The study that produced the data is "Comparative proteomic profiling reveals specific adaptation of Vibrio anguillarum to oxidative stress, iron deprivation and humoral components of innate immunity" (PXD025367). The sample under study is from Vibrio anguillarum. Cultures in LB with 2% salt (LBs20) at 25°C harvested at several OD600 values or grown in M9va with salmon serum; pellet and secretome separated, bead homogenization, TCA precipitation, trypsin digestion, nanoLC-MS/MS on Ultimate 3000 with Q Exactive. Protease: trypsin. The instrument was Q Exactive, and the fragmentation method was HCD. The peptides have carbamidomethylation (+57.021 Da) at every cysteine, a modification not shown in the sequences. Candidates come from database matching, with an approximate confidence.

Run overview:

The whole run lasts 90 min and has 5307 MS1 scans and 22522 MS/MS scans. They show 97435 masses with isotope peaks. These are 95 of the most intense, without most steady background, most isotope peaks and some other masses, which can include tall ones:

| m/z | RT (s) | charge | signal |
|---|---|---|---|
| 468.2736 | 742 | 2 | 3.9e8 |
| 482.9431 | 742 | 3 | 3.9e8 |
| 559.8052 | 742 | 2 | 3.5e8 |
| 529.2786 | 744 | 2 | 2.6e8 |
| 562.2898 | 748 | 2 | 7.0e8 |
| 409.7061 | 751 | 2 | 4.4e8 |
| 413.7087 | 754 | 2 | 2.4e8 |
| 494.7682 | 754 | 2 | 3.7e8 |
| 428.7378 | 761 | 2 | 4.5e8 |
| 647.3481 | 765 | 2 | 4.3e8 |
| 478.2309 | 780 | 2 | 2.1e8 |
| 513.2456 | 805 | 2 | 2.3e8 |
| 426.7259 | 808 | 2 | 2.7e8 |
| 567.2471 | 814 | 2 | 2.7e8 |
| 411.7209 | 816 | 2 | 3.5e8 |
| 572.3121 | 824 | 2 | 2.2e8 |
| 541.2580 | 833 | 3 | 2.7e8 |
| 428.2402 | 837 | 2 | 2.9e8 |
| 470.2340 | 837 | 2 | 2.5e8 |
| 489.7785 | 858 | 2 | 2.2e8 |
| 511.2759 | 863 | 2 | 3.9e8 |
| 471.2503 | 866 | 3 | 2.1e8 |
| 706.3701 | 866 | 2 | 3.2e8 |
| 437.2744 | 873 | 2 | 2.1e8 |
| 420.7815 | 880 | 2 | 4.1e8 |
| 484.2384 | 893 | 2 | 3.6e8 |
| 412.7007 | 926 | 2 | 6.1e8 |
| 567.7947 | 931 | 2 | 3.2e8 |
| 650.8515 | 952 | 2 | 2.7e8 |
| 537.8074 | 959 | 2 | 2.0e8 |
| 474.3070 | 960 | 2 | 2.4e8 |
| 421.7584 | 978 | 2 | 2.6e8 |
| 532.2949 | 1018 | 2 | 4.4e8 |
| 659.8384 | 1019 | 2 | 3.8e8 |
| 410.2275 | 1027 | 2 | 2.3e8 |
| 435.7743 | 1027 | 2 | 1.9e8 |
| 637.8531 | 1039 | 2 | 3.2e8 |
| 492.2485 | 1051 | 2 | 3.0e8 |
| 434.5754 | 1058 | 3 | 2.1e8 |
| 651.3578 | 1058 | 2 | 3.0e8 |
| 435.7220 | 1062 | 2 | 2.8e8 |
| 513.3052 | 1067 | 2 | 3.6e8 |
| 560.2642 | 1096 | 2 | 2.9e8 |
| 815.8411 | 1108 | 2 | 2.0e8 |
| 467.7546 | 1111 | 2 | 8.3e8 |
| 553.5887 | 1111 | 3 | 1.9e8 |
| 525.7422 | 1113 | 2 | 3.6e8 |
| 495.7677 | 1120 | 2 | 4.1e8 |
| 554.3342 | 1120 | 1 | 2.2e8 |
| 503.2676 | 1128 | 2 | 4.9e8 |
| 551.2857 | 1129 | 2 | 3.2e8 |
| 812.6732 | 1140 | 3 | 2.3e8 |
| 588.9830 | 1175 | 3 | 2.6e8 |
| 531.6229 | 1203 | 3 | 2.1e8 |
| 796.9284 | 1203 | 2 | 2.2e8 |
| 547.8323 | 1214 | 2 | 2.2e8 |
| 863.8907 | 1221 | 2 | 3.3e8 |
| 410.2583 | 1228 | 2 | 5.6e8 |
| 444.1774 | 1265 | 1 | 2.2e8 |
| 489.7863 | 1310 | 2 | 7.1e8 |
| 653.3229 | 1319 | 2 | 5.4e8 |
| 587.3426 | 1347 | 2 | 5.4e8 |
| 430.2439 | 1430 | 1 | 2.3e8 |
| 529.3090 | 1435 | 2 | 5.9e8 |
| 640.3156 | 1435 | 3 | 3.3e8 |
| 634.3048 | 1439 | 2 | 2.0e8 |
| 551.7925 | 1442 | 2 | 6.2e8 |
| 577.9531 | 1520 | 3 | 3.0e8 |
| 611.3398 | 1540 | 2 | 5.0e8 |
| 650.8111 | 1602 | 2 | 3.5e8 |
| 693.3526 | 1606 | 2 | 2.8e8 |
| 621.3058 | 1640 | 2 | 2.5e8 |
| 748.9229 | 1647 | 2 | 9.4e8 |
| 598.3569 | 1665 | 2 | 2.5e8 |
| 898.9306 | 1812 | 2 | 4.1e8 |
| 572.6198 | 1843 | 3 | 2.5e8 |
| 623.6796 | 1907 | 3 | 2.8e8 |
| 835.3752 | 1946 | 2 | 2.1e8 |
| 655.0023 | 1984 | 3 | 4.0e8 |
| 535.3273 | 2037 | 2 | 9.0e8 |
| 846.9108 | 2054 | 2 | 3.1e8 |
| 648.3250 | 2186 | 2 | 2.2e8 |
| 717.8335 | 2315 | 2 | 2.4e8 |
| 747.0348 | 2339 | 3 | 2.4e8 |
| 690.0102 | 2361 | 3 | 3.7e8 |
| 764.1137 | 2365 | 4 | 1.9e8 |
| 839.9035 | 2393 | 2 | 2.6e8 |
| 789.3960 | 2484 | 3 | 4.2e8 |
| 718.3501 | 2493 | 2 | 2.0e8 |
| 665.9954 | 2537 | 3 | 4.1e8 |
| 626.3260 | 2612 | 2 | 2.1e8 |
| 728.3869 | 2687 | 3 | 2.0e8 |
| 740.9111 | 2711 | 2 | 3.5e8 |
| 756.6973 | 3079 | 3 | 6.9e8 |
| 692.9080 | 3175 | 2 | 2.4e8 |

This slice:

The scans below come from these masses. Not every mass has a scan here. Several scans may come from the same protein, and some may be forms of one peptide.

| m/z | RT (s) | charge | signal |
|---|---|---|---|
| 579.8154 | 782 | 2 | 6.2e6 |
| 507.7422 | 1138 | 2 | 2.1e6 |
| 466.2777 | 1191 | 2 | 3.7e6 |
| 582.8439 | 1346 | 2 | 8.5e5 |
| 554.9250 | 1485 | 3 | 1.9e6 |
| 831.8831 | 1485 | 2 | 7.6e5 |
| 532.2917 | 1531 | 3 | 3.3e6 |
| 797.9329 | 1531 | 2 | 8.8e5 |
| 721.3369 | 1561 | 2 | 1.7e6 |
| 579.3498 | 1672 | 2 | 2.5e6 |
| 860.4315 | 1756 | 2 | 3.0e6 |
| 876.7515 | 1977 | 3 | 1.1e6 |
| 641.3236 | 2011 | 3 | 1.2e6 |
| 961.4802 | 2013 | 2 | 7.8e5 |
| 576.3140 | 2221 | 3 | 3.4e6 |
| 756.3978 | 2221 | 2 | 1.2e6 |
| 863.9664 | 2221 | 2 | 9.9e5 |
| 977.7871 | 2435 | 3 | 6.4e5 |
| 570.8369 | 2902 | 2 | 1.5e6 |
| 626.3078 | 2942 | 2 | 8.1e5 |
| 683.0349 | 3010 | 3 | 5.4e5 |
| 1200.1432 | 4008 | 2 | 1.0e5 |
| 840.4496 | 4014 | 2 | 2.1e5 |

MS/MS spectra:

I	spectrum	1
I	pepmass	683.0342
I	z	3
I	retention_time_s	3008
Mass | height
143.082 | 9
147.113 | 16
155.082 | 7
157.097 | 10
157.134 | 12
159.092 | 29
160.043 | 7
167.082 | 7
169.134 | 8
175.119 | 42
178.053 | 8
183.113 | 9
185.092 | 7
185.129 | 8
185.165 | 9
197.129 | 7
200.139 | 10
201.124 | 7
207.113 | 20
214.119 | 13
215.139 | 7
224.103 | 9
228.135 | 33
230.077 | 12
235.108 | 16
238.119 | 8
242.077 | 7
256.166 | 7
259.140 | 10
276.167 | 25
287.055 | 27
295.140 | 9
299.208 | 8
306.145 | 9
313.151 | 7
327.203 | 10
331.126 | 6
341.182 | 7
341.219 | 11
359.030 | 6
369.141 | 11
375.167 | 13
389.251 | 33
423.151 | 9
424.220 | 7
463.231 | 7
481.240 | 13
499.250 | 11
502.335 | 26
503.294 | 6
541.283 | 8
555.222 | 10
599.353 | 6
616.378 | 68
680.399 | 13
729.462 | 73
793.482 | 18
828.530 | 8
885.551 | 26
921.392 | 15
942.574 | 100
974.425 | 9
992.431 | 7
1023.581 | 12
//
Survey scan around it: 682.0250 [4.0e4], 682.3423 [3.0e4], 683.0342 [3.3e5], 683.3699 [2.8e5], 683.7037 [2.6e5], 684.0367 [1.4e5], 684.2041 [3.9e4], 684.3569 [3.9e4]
Candidate sequences: {"GPSASVYGSDAIGGVINIITR": "99%"}
Ion assignments: 155.08: b2, 157.10: internal GV, 157.13: internal AI-CO, 167.08: internal PS-H2O, 175.12: y1, 185.09: internal PS, 185.13: internal AI, 197.13: internal IT-H2O, 200.14: internal IN-CO, 214.12: a3, 215.14: internal IT, 224.10: b3-H2O, 228.14: internal IN, 259.14: y2-NH3, 276.17: y2, 295.14: b4-H2O, 313.15: b4, 327.20: internal VIN, 331.13: internal GSDA, 341.22: internal INI, 389.25: y3, 423.15: internal YGSD, 481.24: b6-H2O, 499.25: b6, 502.34: y4, 599.35: y5-NH3, 616.38: y5, 729.46: y6, 828.53: y7, 885.55: y8, 921.39: b10, 942.57: y9, 974.43: b11-H2O, 992.43: b11

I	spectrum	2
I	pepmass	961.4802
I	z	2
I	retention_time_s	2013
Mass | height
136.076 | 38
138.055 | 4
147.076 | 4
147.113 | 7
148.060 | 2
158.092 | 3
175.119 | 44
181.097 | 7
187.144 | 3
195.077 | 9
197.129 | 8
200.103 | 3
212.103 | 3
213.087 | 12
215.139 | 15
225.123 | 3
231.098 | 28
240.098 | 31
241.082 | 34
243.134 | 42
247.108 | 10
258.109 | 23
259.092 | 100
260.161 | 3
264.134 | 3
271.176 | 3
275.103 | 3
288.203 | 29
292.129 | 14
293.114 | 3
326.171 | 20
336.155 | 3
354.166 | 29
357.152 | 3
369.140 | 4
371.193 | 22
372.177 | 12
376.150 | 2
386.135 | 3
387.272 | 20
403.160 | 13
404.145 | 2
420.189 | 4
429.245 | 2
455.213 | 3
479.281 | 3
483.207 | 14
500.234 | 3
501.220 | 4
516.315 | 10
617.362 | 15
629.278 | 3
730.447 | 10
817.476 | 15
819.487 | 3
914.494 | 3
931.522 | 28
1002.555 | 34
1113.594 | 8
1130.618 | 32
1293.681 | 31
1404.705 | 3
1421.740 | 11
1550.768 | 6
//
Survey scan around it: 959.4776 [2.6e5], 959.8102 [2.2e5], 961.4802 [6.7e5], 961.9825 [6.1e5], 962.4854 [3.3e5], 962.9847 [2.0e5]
Candidate sequences: {"EEIEQYQANSLTEVLR": "99%"}
Ion assignments: 136.08: imm Y, 158.09: y1-NH3, 175.12: y1, 187.14: internal LT-CO, 197.13: internal LT-H2O, 200.10: internal QA, 215.14: internal LT, 225.12: internal EI-H2O, 231.10: a2, 240.10: internal EQ-H2O, 241.08: b2-H2O, 243.13: internal EI, 258.11: internal EQ, 259.09: b2, 264.13: internal QY-CO, 271.18: y2-NH3, 288.20: y2, 292.13: internal QY, 354.17: b3-H2O, 371.19: internal IEQ, 372.18: b3, 387.27: y3, 420.19: internal QYQ, 483.21: b4-H2O, 500.23: internal EIEQ, 501.22: b4, 516.32: y4, 617.36: y5, 629.28: b5, 730.45: y6, 817.48: y7, 914.49: y8-NH3, 931.52: y8, 1002.56: y9, 1113.59: y10-NH3, 1130.62: y10, 1293.68: y11, 1404.71: y12-NH3, 1421.74: y12, 1550.77: y13

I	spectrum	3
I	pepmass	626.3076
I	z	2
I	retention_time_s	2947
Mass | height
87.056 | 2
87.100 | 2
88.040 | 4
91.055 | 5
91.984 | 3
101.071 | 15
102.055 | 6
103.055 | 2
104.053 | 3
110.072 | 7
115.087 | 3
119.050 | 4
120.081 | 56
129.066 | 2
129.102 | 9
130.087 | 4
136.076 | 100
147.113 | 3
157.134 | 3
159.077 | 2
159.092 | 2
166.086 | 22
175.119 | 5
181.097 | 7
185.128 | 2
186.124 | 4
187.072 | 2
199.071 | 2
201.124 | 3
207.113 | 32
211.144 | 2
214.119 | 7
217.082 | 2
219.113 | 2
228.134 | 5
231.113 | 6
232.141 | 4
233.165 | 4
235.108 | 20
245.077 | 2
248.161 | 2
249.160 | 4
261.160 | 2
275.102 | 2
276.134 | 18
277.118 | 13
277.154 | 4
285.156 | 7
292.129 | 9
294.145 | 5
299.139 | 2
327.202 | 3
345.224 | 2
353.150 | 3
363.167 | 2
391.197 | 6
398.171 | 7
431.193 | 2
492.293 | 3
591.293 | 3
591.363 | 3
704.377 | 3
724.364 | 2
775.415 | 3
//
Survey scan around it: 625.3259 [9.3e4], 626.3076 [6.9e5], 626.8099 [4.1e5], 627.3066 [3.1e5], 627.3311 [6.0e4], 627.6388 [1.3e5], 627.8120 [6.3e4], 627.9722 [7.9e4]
Candidate sequences: {"AYYLNVAYQF": "99%"}
Ion assignments: 87.06: imm N, 101.07: imm Q, 120.08: imm F, 136.08: imm Y, 166.09: y1, 186.12: internal NV-CO, 207.11: a2, 214.12: internal NV, 228.13: internal LN, 235.11: b2, 249.16: internal YL-CO, 276.13: y2-H2O, 277.12: y2-NH3, 277.15: internal YL, 285.16: internal NVA, 292.13: internal YQ, 294.15: y2, 327.20: internal LNV, 363.17: internal AYQ, 391.20: internal YLN, 398.17: b3, 724.36: b6

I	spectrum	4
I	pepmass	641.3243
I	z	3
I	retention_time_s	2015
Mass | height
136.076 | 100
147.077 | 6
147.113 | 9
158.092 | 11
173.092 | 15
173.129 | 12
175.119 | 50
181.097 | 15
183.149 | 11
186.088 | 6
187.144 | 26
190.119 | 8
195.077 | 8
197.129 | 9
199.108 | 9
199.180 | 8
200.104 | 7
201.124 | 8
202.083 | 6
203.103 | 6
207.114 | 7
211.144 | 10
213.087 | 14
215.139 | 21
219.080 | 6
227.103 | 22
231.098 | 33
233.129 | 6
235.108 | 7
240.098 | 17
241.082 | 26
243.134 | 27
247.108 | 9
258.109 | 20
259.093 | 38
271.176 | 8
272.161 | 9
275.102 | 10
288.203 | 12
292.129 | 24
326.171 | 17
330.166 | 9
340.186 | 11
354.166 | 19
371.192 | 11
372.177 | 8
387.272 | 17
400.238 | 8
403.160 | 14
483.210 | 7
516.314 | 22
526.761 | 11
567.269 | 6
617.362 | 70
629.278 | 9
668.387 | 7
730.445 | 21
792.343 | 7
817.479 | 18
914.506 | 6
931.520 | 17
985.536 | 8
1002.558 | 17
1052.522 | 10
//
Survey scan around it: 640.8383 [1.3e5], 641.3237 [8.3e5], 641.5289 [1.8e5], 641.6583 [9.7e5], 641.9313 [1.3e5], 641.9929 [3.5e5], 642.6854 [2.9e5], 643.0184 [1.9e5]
Same neutral mass as scan 2, at another charge and at about the same time. The peaks in common include scan 2's y2, y3, y4, y5, y6, y7, y8 and y9.
Candidate sequences: {"EEIEQYQANSLTEVLR": "99%"}
Ion assignments: 136.08: imm Y, 158.09: y1-NH3, 173.13: internal SL-CO, 175.12: y1, 186.09: internal AN, 187.14: internal LT-CO, 197.13: internal LT-H2O, 200.10: internal QA, 201.12: internal SL, 202.08: internal NS, 215.14: internal LT, 231.10: a2, 240.10: internal EQ-H2O, 241.08: b2-H2O, 243.13: internal EI, 258.11: internal EQ, 259.09: b2, 271.18: y2-NH3, 288.20: y2, 292.13: internal QY, 330.17: internal TEV, 354.17: b3-H2O, 371.19: internal IEQ, 372.18: b3, 387.27: y3, 400.24: y7-H2O++, 483.21: b4-H2O, 516.31: y4, 617.36: y5, 629.28: b5, 730.45: y6, 792.34: b6, 817.48: y7, 931.52: y8, 985.54: y9-NH3, 1002.56: y9

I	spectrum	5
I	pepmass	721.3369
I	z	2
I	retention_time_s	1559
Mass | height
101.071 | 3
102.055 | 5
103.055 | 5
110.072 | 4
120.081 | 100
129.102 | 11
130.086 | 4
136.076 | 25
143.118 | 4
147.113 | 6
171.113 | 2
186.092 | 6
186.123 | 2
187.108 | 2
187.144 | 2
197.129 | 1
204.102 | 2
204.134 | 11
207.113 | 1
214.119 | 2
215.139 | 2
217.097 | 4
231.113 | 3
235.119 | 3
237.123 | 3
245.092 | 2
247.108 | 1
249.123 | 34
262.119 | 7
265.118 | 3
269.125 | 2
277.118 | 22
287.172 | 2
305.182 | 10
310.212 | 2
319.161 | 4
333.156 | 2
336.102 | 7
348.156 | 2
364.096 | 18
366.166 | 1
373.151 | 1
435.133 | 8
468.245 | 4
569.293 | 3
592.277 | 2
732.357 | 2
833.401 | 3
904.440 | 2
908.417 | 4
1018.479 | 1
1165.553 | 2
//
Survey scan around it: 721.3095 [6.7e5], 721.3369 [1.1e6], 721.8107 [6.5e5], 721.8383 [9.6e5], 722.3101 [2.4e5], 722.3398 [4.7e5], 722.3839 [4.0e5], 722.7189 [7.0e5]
Candidate sequences: {"FEFNATYTYTGK": "99%"}
Ion assignments: 102.06: imm E, 120.08: imm F, 129.10: y1-H2O, 130.09: y1-NH3, 136.08: imm Y, 147.11: y1, 186.12: y2-H2O, 187.11: y2-NH3, 204.13: y2, 237.12: internal TY-CO, 247.11: internal TY-H2O, 249.12: a2, 262.12: internal FN, 265.12: internal TY, 277.12: b2, 287.17: y3-H2O, 305.18: y3, 333.16: internal FNA, 348.16: internal TYT-H2O, 366.17: internal TYT, 468.25: y4, 569.29: y5, 732.36: y6, 833.40: y7, 904.44: y8, 1018.48: y9, 1165.55: y10

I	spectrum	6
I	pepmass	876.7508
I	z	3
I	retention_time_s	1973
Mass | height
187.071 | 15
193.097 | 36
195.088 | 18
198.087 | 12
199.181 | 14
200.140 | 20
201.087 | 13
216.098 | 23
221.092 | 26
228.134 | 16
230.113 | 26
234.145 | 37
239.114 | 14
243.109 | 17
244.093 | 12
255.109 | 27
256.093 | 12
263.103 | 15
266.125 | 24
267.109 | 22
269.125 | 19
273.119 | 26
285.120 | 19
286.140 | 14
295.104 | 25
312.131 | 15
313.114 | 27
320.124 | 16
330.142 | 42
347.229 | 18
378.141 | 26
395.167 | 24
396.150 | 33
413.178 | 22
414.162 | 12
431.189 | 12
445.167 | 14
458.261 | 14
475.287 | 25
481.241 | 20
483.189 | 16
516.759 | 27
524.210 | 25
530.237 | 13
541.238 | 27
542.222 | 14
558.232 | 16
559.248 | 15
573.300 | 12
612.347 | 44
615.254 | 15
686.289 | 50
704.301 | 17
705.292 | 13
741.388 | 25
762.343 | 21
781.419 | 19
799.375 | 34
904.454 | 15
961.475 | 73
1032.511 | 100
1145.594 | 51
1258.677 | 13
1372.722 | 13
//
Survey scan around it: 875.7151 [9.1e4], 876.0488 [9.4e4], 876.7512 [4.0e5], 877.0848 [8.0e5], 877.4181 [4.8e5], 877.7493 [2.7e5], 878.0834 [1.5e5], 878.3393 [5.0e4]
Candidate sequences: {"TGNGTQYGFDSQNLIAGYEHQLSK": "99%"}
Ion assignments: 193.10: internal YG-CO, 198.09: internal SQ-H2O, 200.14: internal NL-CO, 216.10: internal SQ, 221.09: internal YG, 228.13: internal NL, 230.11: internal TQ, 234.15: y2, 239.11: internal EH-CO, 243.11: internal QN, 255.11: b3-H2O, 256.09: b3-NH3, 263.10: internal FD, 266.13: internal HQ, 267.11: internal EH, 273.12: b3, 312.13: b4-H2O, 313.11: b4-NH3, 320.12: internal GFD, 330.14: b4, 347.23: y3, 395.17: internal EHQ, 413.18: b5-H2O, 414.16: b5-NH3, 431.19: b5, 445.17: internal DSQN, 458.26: y4-NH3, 475.29: y4, 481.24: y8++, 483.19: internal YGFD, 516.76: y9++, 541.24: b6-H2O, 542.22: b6-NH3, 558.23: internal YEHQ, 559.25: b6, 573.30: y10++, 612.35: y5, 704.30: b7-H2O, 741.39: y6, 904.45: y7, 961.48: y8, 1032.51: y9, 1145.59: y10, 1258.68: y11, 1372.72: y12

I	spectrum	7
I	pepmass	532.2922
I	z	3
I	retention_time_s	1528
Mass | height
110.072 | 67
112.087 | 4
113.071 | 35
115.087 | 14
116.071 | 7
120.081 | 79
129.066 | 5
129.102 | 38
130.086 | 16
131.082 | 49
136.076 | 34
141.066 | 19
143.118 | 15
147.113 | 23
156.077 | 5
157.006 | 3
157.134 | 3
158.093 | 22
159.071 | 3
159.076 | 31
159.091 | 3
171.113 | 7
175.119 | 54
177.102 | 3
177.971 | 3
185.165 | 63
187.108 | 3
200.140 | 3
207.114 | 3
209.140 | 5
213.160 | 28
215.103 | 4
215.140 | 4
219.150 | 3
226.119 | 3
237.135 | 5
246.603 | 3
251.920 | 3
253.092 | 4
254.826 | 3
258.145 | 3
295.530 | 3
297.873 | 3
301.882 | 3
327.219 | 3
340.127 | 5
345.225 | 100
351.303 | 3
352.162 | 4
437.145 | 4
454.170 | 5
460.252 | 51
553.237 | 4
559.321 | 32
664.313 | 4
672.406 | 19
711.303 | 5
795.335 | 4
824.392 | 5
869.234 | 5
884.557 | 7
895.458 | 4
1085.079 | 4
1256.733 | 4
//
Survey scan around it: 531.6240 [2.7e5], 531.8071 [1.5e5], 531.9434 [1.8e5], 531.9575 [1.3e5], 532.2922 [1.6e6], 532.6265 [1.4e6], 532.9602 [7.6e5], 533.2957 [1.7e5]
Candidate sequences: {"GTNSDHVLVLVDGIR": "99%"}
Ion assignments: 110.07: imm H, 112.09: imm R-NH3, 131.08: a2, 141.07: b2-H2O, 143.12: internal GI-CO, 158.09: y1-NH3, 159.08: b2, 171.11: internal GI, 175.12: y1, 185.17: internal VL-CO, 187.11: internal VD-CO, 209.14: internal HV-CO, 213.16: internal VL, 215.10: internal VD, 237.14: internal HV, 253.09: internal DH, 340.13: internal SDH, 345.23: y3, 352.16: internal DHV, 454.17: internal NSDH, 460.25: y4, 559.32: y5, 672.41: y6, 711.30: b7, 824.39: b8, 884.56: y8

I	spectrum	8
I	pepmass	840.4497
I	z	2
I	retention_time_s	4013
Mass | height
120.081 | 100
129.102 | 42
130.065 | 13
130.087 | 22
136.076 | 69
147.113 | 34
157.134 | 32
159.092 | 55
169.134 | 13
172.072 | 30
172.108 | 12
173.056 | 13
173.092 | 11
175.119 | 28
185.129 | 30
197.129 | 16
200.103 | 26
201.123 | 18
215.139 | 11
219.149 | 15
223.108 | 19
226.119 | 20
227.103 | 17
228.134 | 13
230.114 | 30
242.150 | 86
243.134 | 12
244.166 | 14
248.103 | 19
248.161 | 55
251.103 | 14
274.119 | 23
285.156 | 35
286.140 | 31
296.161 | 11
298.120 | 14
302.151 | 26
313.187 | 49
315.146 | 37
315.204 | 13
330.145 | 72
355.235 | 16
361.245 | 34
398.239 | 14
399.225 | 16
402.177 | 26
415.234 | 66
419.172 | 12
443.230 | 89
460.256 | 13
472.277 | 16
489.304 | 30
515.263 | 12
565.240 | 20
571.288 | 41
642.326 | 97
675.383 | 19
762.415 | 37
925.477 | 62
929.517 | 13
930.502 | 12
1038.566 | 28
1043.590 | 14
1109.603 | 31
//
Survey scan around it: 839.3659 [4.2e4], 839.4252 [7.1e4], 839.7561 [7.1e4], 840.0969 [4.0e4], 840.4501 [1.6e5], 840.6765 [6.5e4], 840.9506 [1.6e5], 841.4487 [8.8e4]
Candidate sequences: {"[Gln->pyro-Glu]-QFALQAIYSWQITK": "99%"}
Ion assignments: 120.08: imm F, 129.10: y1-H2O, 130.09: y1-NH3, 136.08: imm Y, 147.11: y1, 157.13: internal AL-CO, 159.09: imm W, 172.11: internal QA-CO, 185.13: internal AL, 197.13: internal IT-H2O, 200.10: internal QA, 215.14: internal IT, 223.11: internal YS-CO, 242.15: internal LQ, 248.16: y2, 251.10: internal YS, 274.12: internal SW, 302.15: a3, 313.19: internal ALQ, 315.15: internal WQ, 330.15: b3, 361.25: y3, 402.18: internal SWQ, 415.23: a4, 443.23: b4, 460.26: internal FALQ, 472.28: y4-NH3, 489.30: y4, 515.26: internal SWQI, 565.24: internal YSWQ, 571.29: b5, 642.33: b6, 675.38: y5, 762.42: y6, 925.48: y7, 1038.57: y8, 1109.60: y9

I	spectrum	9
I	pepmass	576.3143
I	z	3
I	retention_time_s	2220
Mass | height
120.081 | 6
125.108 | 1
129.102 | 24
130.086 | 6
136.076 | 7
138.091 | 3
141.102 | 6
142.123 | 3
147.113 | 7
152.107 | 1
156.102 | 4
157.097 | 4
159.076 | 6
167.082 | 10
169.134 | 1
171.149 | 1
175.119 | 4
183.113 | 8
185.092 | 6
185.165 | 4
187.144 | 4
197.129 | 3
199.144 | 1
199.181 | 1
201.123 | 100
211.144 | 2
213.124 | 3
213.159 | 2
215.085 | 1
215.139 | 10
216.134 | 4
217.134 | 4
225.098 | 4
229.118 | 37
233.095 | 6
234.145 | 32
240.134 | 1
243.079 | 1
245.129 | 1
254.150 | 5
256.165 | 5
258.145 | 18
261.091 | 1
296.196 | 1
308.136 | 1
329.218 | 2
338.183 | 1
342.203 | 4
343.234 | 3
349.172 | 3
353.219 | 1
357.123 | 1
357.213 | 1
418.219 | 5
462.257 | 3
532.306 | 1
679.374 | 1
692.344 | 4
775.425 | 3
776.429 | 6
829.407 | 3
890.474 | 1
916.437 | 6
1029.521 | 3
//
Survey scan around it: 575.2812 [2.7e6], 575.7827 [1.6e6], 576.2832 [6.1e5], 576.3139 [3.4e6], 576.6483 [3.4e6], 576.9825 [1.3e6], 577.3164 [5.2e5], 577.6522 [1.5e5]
Candidate sequences: {"DLLTGVVLSHTELDSK": "99%"}
Ion assignments: 129.10: y1-H2O, 130.09: y1-NH3, 147.11: y1, 157.10: internal GV, 159.08: internal TG, 171.15: internal VV-CO, 185.17: internal VL-CO, 187.14: internal LT-CO, 197.13: internal LT-H2O, 199.14: internal VV, 201.12: a2, 213.16: internal VL, 215.14: internal LT, 216.13: y2-H2O, 225.10: internal SH, 229.12: b2, 234.15: y2, 240.13: internal TGV-H2O, 256.17: internal GVV, 258.15: internal TGV, 338.18: internal LSH, 342.20: b3, 349.17: y3, 357.21: internal TGVV, 462.26: y4, 692.34: y6, 829.41: y7, 916.44: y8, 1029.52: y9

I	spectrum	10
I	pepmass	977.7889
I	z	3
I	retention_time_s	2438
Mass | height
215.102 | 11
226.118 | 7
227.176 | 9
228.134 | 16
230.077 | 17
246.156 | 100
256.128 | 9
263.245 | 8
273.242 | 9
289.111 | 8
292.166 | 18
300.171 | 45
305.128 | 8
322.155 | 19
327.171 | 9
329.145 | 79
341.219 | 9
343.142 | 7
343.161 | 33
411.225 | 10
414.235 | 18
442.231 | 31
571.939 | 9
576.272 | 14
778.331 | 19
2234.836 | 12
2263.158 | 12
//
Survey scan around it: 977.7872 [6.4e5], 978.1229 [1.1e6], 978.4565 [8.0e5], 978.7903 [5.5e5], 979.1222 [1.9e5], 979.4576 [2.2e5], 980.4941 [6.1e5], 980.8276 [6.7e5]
Candidate sequences: {"VDNLIIWYKPASSSDDWYSDNTDAR": "90%"}
Ion assignments: 215.10: b2, 227.18: internal LI, 228.13: internal NL, 230.08: internal DN, 246.16: y2, 256.13: internal PAS, 292.17: internal YK, 300.17: internal IW, 329.15: b3, 341.22: internal NLI, 343.16: internal DNL, 414.24: a4, 442.23: b4, 576.27: y5, 778.33: y7

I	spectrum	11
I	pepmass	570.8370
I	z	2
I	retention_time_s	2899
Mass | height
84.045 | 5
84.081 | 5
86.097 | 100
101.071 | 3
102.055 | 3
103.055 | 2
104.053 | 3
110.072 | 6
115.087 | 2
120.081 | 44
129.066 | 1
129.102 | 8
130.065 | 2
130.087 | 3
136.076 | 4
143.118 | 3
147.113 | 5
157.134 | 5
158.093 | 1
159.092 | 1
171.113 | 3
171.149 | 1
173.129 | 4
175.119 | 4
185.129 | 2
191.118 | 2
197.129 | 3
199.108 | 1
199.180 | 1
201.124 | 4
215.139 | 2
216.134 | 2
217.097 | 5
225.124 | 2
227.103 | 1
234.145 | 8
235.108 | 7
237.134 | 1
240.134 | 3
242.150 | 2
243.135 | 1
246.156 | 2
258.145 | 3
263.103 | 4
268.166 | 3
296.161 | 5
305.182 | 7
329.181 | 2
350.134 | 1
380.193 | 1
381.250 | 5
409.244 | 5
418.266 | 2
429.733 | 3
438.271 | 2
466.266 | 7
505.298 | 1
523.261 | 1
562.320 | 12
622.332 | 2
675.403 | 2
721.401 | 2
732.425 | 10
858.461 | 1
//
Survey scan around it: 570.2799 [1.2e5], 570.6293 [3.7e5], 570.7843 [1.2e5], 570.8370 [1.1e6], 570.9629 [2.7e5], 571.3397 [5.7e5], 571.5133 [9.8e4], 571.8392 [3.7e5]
Candidate sequences: {"[Gln->pyro-Glu]-QLALGIGSLASK": "99%"}
Ion assignments: 84.05: a1, 84.08: imm K-NH3, 86.10: imm L/I, 101.07: imm Q, 129.10: y1-H2O, 130.09: y1-NH3, 143.12: internal LG-CO, 147.11: y1, 157.13: internal LA-CO, 171.11: internal LG, 173.13: internal SL-CO, 185.13: internal LA, 197.13: a2, 201.12: internal SL, 216.13: y2-H2O, 225.12: b2, 234.15: y2, 240.13: internal IGS-H2O, 242.15: internal ALG, 258.15: internal IGS, 268.17: a3, 296.16: b3, 305.18: y3, 329.18: internal GSLA, 381.25: a4, 409.24: b4, 418.27: y4, 438.27: a5, 466.27: b5, 505.30: y5, 562.32: y6, 675.40: y7, 732.43: y8

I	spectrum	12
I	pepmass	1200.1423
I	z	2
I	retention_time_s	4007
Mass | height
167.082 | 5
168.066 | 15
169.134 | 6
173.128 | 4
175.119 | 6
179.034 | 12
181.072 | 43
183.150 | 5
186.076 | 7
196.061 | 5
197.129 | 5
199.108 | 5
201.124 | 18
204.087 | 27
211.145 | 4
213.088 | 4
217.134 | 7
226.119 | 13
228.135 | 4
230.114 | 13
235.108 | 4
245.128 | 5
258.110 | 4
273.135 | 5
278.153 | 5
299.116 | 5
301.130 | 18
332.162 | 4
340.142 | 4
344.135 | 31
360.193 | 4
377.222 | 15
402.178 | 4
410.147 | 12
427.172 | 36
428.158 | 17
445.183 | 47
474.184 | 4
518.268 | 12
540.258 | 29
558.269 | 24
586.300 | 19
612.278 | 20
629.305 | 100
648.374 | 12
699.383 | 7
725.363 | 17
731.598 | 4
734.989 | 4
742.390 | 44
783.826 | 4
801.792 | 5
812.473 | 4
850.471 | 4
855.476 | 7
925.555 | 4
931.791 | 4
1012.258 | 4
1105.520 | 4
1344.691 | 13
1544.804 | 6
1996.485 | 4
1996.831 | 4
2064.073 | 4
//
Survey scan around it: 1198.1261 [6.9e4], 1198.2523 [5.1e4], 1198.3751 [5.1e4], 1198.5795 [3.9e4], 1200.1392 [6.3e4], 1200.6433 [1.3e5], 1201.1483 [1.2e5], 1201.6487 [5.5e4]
Candidate sequences: no reliable match

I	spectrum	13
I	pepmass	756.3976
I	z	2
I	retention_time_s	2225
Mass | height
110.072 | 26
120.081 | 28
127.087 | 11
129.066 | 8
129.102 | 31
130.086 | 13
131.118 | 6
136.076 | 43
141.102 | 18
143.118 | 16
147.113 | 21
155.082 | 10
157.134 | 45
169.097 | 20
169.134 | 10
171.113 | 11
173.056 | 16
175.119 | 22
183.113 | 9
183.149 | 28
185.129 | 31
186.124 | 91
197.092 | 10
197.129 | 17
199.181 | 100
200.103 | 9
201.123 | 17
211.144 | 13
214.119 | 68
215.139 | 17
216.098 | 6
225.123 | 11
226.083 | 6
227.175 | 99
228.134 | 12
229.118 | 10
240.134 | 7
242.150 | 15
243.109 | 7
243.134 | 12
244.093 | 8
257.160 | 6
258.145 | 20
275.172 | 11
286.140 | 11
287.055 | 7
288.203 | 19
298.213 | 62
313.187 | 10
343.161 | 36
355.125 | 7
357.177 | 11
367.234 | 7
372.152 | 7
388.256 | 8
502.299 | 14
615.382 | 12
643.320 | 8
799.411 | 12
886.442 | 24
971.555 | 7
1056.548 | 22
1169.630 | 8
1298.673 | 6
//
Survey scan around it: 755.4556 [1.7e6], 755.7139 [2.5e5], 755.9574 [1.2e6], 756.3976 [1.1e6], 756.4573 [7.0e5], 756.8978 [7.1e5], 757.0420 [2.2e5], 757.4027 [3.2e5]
Candidate sequences: {"NVELGISGVYSFAR": "99%"}
Ion assignments: 120.08: imm F, 136.08: imm Y, 175.12: y1, 186.12: a2, 197.09: b2-NH3, 214.12: b2, 240.13: internal GIS-H2O, 258.15: internal GIS, 343.16: b3, 643.32: y5, 799.41: y7, 886.44: y8, 1056.55: y10, 1169.63: y11, 1298.67: y12
Another precursor seems to contribute: IIAIQNEILNLQK/2 at m/z 755.45, with 147.11: y1, 227.18: b2, 275.17: y2, 298.21: b3, 388.26: y3, 502.30: y4, 615.38: y5, 971.56: y8

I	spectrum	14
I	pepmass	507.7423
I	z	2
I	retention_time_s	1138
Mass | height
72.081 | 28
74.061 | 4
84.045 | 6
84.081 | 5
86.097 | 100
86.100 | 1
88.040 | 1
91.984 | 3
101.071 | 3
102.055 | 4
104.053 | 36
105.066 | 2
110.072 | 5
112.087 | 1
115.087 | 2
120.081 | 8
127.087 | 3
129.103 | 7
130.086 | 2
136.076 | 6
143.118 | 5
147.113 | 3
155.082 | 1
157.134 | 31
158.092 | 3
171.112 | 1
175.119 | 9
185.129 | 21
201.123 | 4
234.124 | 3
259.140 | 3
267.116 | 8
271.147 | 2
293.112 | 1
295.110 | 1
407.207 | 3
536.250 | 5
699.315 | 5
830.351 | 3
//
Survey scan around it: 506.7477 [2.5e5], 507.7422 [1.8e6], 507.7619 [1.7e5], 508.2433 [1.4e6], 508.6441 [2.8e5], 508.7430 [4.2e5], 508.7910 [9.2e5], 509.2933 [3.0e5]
Candidate sequences: {"LAMYEMTR": "99%"}
Ion assignments: 74.06: imm T, 84.05: imm E-H2O, 86.10: imm L/I, 102.06: imm E, 104.05: imm M, 112.09: imm R-NH3, 136.08: imm Y, 157.13: a2, 158.09: y1-NH3, 175.12: y1, 185.13: b2, 259.14: y2-NH3, 267.12: internal MY-CO, 293.11: internal YE, 295.11: internal MY, 407.21: y3, 536.25: y4, 699.32: y5, 830.35: y6

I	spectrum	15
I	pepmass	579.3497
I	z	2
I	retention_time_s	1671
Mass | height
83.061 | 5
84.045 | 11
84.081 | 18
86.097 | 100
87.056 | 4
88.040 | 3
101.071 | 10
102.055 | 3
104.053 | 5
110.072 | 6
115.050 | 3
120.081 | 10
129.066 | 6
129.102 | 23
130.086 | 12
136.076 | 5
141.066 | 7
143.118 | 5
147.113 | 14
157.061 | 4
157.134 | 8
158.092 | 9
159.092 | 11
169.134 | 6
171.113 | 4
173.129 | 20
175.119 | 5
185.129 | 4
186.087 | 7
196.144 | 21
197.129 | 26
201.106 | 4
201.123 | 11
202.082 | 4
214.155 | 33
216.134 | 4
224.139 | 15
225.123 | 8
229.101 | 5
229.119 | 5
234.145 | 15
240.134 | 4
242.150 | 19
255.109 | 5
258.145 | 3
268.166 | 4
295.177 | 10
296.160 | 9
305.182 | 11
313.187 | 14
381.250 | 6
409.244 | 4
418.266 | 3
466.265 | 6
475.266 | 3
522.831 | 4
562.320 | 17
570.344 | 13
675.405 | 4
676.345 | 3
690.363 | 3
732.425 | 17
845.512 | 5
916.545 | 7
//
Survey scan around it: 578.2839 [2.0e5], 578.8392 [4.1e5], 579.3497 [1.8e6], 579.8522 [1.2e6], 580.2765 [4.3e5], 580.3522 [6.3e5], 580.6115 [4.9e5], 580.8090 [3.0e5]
Compared with scan 11, this peptide measures about 17.03 Da heavier. Recurring here: scan 11's y1, y2, y3, y4, y6, y7 and y8. Shifted by that mass: that scan's b2 to 242.15, b3 to 313.19.
Candidate sequences: {"QLALGIGSLASK": "99%"}
Ion assignments: 84.05: imm Q-NH3, 84.08: imm K-NH3, 86.10: imm L/I, 101.07: a1, 129.10: y1-H2O, 130.09: y1-NH3, 143.12: internal LG-CO, 147.11: y1, 157.13: internal LA-CO, 171.11: internal LG, 173.13: internal SL-CO, 185.13: internal LA, 201.12: internal SL, 214.16: a2, 216.13: y2-H2O, 224.14: b2-H2O, 225.12: b2-NH3, 234.15: y2, 240.13: internal IGS-H2O, 242.15: b2, 258.15: internal IGS, 295.18: b3-H2O, 296.16: b3-NH3, 305.18: y3, 313.19: b3, 409.24: b4-NH3, 418.27: y4, 466.27: b5-NH3, 562.32: y6, 570.34: parent-H2O++, 675.41: y7, 732.43: y8, 845.51: y9, 916.55: y10

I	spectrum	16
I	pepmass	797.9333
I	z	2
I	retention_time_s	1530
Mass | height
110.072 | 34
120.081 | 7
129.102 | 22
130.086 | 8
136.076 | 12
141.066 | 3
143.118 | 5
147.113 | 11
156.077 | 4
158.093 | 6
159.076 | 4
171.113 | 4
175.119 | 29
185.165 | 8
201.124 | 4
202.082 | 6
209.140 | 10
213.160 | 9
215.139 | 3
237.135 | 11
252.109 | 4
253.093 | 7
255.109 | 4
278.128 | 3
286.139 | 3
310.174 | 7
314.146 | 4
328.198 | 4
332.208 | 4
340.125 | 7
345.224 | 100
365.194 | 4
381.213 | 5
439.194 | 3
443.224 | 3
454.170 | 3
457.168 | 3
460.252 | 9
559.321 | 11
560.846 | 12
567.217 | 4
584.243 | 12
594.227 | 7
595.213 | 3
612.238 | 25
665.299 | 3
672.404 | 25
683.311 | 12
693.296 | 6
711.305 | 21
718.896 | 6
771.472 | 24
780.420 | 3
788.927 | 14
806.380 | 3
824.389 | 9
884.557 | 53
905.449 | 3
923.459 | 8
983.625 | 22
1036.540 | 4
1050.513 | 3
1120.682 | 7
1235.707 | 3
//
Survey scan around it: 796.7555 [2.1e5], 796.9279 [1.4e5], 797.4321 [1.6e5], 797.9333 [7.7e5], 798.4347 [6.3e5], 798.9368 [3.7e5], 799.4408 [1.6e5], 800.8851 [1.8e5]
Same neutral mass as scan 7, at another charge and at about the same time. Recurring here: scan 7's b7, b8, y1, y3, y4, y5, y6 and y8.
Candidate sequences: {"GTNSDHVLVLVDGIR": "99%"}
Ion assignments: 110.07: imm H, 141.07: b2-H2O, 143.12: internal GI-CO, 158.09: y1-NH3, 159.08: b2, 171.11: internal GI, 175.12: y1, 185.17: internal VL-CO, 202.08: internal NS, 209.14: internal HV-CO, 213.16: internal VL, 237.14: internal HV, 253.09: internal DH, 255.11: b3-H2O, 286.14: internal DGI, 328.20: y3-NH3, 340.13: internal SDH, 345.22: y3, 439.19: internal SDHV, 443.22: y4-NH3, 454.17: internal NSDH, 457.17: b5-H2O, 460.25: y4, 559.32: y5, 560.85: y10++, 584.24: a6, 594.23: b6-H2O, 595.21: b6-NH3, 612.24: b6, 672.40: y6, 683.31: a7, 693.30: b7-H2O, 711.31: b7, 718.90: y13++, 771.47: y7, 788.93: parent-H2O++, 806.38: b8-H2O, 824.39: b8, 884.56: y8, 905.45: b9-H2O, 923.46: b9, 983.63: y9, 1036.54: b10, 1120.68: y10, 1235.71: y11

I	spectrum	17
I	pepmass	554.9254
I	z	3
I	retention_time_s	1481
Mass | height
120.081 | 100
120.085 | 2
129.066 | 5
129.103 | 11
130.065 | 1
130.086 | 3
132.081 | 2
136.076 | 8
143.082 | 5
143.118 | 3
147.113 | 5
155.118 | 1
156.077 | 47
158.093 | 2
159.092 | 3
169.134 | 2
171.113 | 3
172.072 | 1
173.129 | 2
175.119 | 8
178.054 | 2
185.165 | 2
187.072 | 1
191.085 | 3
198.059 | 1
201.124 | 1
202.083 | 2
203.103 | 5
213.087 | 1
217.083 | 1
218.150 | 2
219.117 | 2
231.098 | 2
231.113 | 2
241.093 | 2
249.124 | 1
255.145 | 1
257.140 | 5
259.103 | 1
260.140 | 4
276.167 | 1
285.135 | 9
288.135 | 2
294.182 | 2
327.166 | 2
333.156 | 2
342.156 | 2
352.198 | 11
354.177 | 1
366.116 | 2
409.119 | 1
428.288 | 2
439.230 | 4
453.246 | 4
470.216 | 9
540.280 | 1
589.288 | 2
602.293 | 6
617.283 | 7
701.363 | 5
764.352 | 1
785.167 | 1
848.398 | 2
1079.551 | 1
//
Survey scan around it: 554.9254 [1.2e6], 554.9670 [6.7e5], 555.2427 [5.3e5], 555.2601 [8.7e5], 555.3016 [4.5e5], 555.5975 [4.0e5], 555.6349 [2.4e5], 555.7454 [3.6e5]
Candidate sequences: {"HFGQFFTETDTPVH": "99%"}
Ion assignments: 120.08: imm F, 156.08: y1, 203.10: internal TE-CO, 213.09: internal TE-H2O, 217.08: internal TD, 231.10: internal TE, 231.11: internal FT-H2O, 249.12: internal FT, 255.15: y2, 257.14: a2, 285.14: b2, 333.16: internal FGQ, 342.16: b3, 352.20: y3, 453.25: y4, 470.22: b4, 589.29: a5, 617.28: b5, 764.35: b6

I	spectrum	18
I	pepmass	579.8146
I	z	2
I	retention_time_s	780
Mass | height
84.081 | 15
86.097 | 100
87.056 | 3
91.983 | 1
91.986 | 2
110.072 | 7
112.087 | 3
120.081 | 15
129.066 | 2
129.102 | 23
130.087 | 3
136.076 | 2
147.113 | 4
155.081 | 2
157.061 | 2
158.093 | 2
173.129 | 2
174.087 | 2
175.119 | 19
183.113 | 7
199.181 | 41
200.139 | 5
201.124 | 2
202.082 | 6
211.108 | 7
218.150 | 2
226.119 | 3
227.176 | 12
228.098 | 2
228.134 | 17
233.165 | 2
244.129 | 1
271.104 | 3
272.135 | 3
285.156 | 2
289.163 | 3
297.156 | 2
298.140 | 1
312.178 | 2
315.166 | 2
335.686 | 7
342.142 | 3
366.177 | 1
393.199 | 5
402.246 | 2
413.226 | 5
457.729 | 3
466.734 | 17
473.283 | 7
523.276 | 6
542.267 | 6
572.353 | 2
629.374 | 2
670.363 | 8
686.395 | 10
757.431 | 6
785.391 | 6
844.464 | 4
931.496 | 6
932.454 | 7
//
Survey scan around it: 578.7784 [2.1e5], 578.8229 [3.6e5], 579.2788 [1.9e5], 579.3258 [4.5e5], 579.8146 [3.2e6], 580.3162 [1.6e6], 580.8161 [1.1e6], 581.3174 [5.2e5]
Candidate sequences: {"INSSAGGVAINR": "99%"}
Ion assignments: 86.10: imm L/I, 87.06: imm N, 112.09: imm R-NH3, 129.07: internal AG, 158.09: y1-NH3, 174.09: internal NS-CO, 175.12: y1, 200.14: a2, 202.08: internal NS, 211.11: b2-NH3, 228.13: b2, 272.14: y2-NH3, 285.16: internal AGGV, 289.16: y2, 297.16: b3-H2O, 298.14: b3-NH3, 315.17: b3, 402.25: y3, 473.28: y4, 523.28: y11++, 572.35: y5, 629.37: y6, 686.40: y7, 757.43: y8, 844.46: y9, 931.50: y10

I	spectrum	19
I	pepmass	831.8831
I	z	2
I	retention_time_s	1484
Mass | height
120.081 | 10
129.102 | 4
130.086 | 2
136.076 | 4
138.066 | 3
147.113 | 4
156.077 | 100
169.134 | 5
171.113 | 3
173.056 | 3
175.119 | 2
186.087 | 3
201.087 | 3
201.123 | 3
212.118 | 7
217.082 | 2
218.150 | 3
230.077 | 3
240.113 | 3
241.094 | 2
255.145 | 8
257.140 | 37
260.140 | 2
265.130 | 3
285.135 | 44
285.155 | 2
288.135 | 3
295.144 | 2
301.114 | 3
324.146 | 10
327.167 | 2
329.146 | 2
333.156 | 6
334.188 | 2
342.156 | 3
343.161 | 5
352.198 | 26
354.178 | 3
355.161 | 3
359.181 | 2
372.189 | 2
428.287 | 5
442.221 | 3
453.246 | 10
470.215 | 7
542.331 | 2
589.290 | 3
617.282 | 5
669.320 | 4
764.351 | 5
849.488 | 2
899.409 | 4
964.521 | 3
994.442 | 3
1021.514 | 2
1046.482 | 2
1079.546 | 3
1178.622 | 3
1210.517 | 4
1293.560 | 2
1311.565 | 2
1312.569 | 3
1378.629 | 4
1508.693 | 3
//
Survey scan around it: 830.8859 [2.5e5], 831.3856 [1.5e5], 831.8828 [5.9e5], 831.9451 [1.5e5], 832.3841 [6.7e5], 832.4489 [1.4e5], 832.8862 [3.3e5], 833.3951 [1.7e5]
The same neutral mass as scan 17, in a different charge state and at about the same time. Shared peaks include scan 17's b3, b4, b5, b6, y1, y2, y3 and y4.
Candidate sequences: {"HFGQFFTETDTPVH": "99%"}
Ion assignments: 120.08: imm F, 138.07: y1-H2O, 156.08: y1, 186.09: internal GQ, 217.08: internal TD, 255.15: y2, 257.14: a2, 285.14: b2, 295.14: internal FF, 324.15: b3-H2O, 333.16: internal FGQ, 334.19: y3-H2O, 342.16: b3, 352.20: y3, 442.22: a4, 453.25: y4, 470.22: b4, 589.29: a5, 617.28: b5, 669.32: y6, 764.35: b6, 899.41: y8, 994.44: b8, 1046.48: y9, 1210.52: b10, 1293.56: b11-H2O, 1311.57: b11, 1312.57: b11 iso1, 1378.63: y12

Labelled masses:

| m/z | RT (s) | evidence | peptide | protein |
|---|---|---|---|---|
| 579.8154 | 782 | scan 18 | INSSAGGVAINR | btuB |
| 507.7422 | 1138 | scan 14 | LAMYEMTR | nusB |
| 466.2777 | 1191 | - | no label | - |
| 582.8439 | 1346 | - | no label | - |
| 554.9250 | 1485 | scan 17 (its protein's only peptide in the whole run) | HFGQFFTETDTPVH | Restriction endonuclease subunit S (A0A191W8D6) (rests on one peptide) |
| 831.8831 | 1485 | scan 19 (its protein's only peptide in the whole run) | HFGQFFTETDTPVH | Restriction endonuclease subunit S (A0A191W8D6) (rests on one peptide) |
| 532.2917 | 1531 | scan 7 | GTNSDHVLVLVDGIR | btuB |
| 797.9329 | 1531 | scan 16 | GTNSDHVLVLVDGIR | btuB |
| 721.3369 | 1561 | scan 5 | FEFNATYTYTGK | btuB |
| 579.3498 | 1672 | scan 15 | QLALGIGSLASK | btuB |
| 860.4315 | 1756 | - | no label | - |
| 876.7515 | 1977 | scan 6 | TGNGTQYGFDSQNLIAGYEHQLSK | btuB |
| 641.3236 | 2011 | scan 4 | EEIEQYQANSLTEVLR | btuB |
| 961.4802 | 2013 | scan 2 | EEIEQYQANSLTEVLR | btuB |
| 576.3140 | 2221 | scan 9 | DLLTGVVLSHTELDSK | nusB |
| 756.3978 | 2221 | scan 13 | NVELGISGVYSFAR | btuB |
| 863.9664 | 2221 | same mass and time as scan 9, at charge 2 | DLLTGVVLSHTELDSK | nusB |
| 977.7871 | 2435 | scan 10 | VDNLIIWYKPASSSDDWYSDNTDAR | btuB |
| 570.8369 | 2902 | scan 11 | [Gln->pyro-Glu]-QLALGIGSLASK | btuB |
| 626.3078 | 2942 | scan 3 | AYYLNVAYQF | btuB |
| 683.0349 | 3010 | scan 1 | GPSASVYGSDAIGGVINIITR | btuB |
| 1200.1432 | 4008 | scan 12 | no label | - |
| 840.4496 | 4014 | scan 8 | [Gln->pyro-Glu]-QFALQAIYSWQITK | nusB |

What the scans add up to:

- Scans 1, 2, 3, 4, 5, 6, 7, 10, 11, 13, 15, 16 and 18: 10 peptides of Vitamin B12 transporter BtuB (btuB, A0AAW4ALQ9). These scans cover residues 54-69, 92-118, 132-152, 161-172, 205-228, 430-443, 453-477, 530-541 and 600-609 of its 609 residues.
- Scans 8, 9 and 14: 3 peptides of Transcription antitermination protein NusB (nusB, A0A191W5T1). These scans cover residues 15-28, 68-83 and 105-112 of its 155 residues.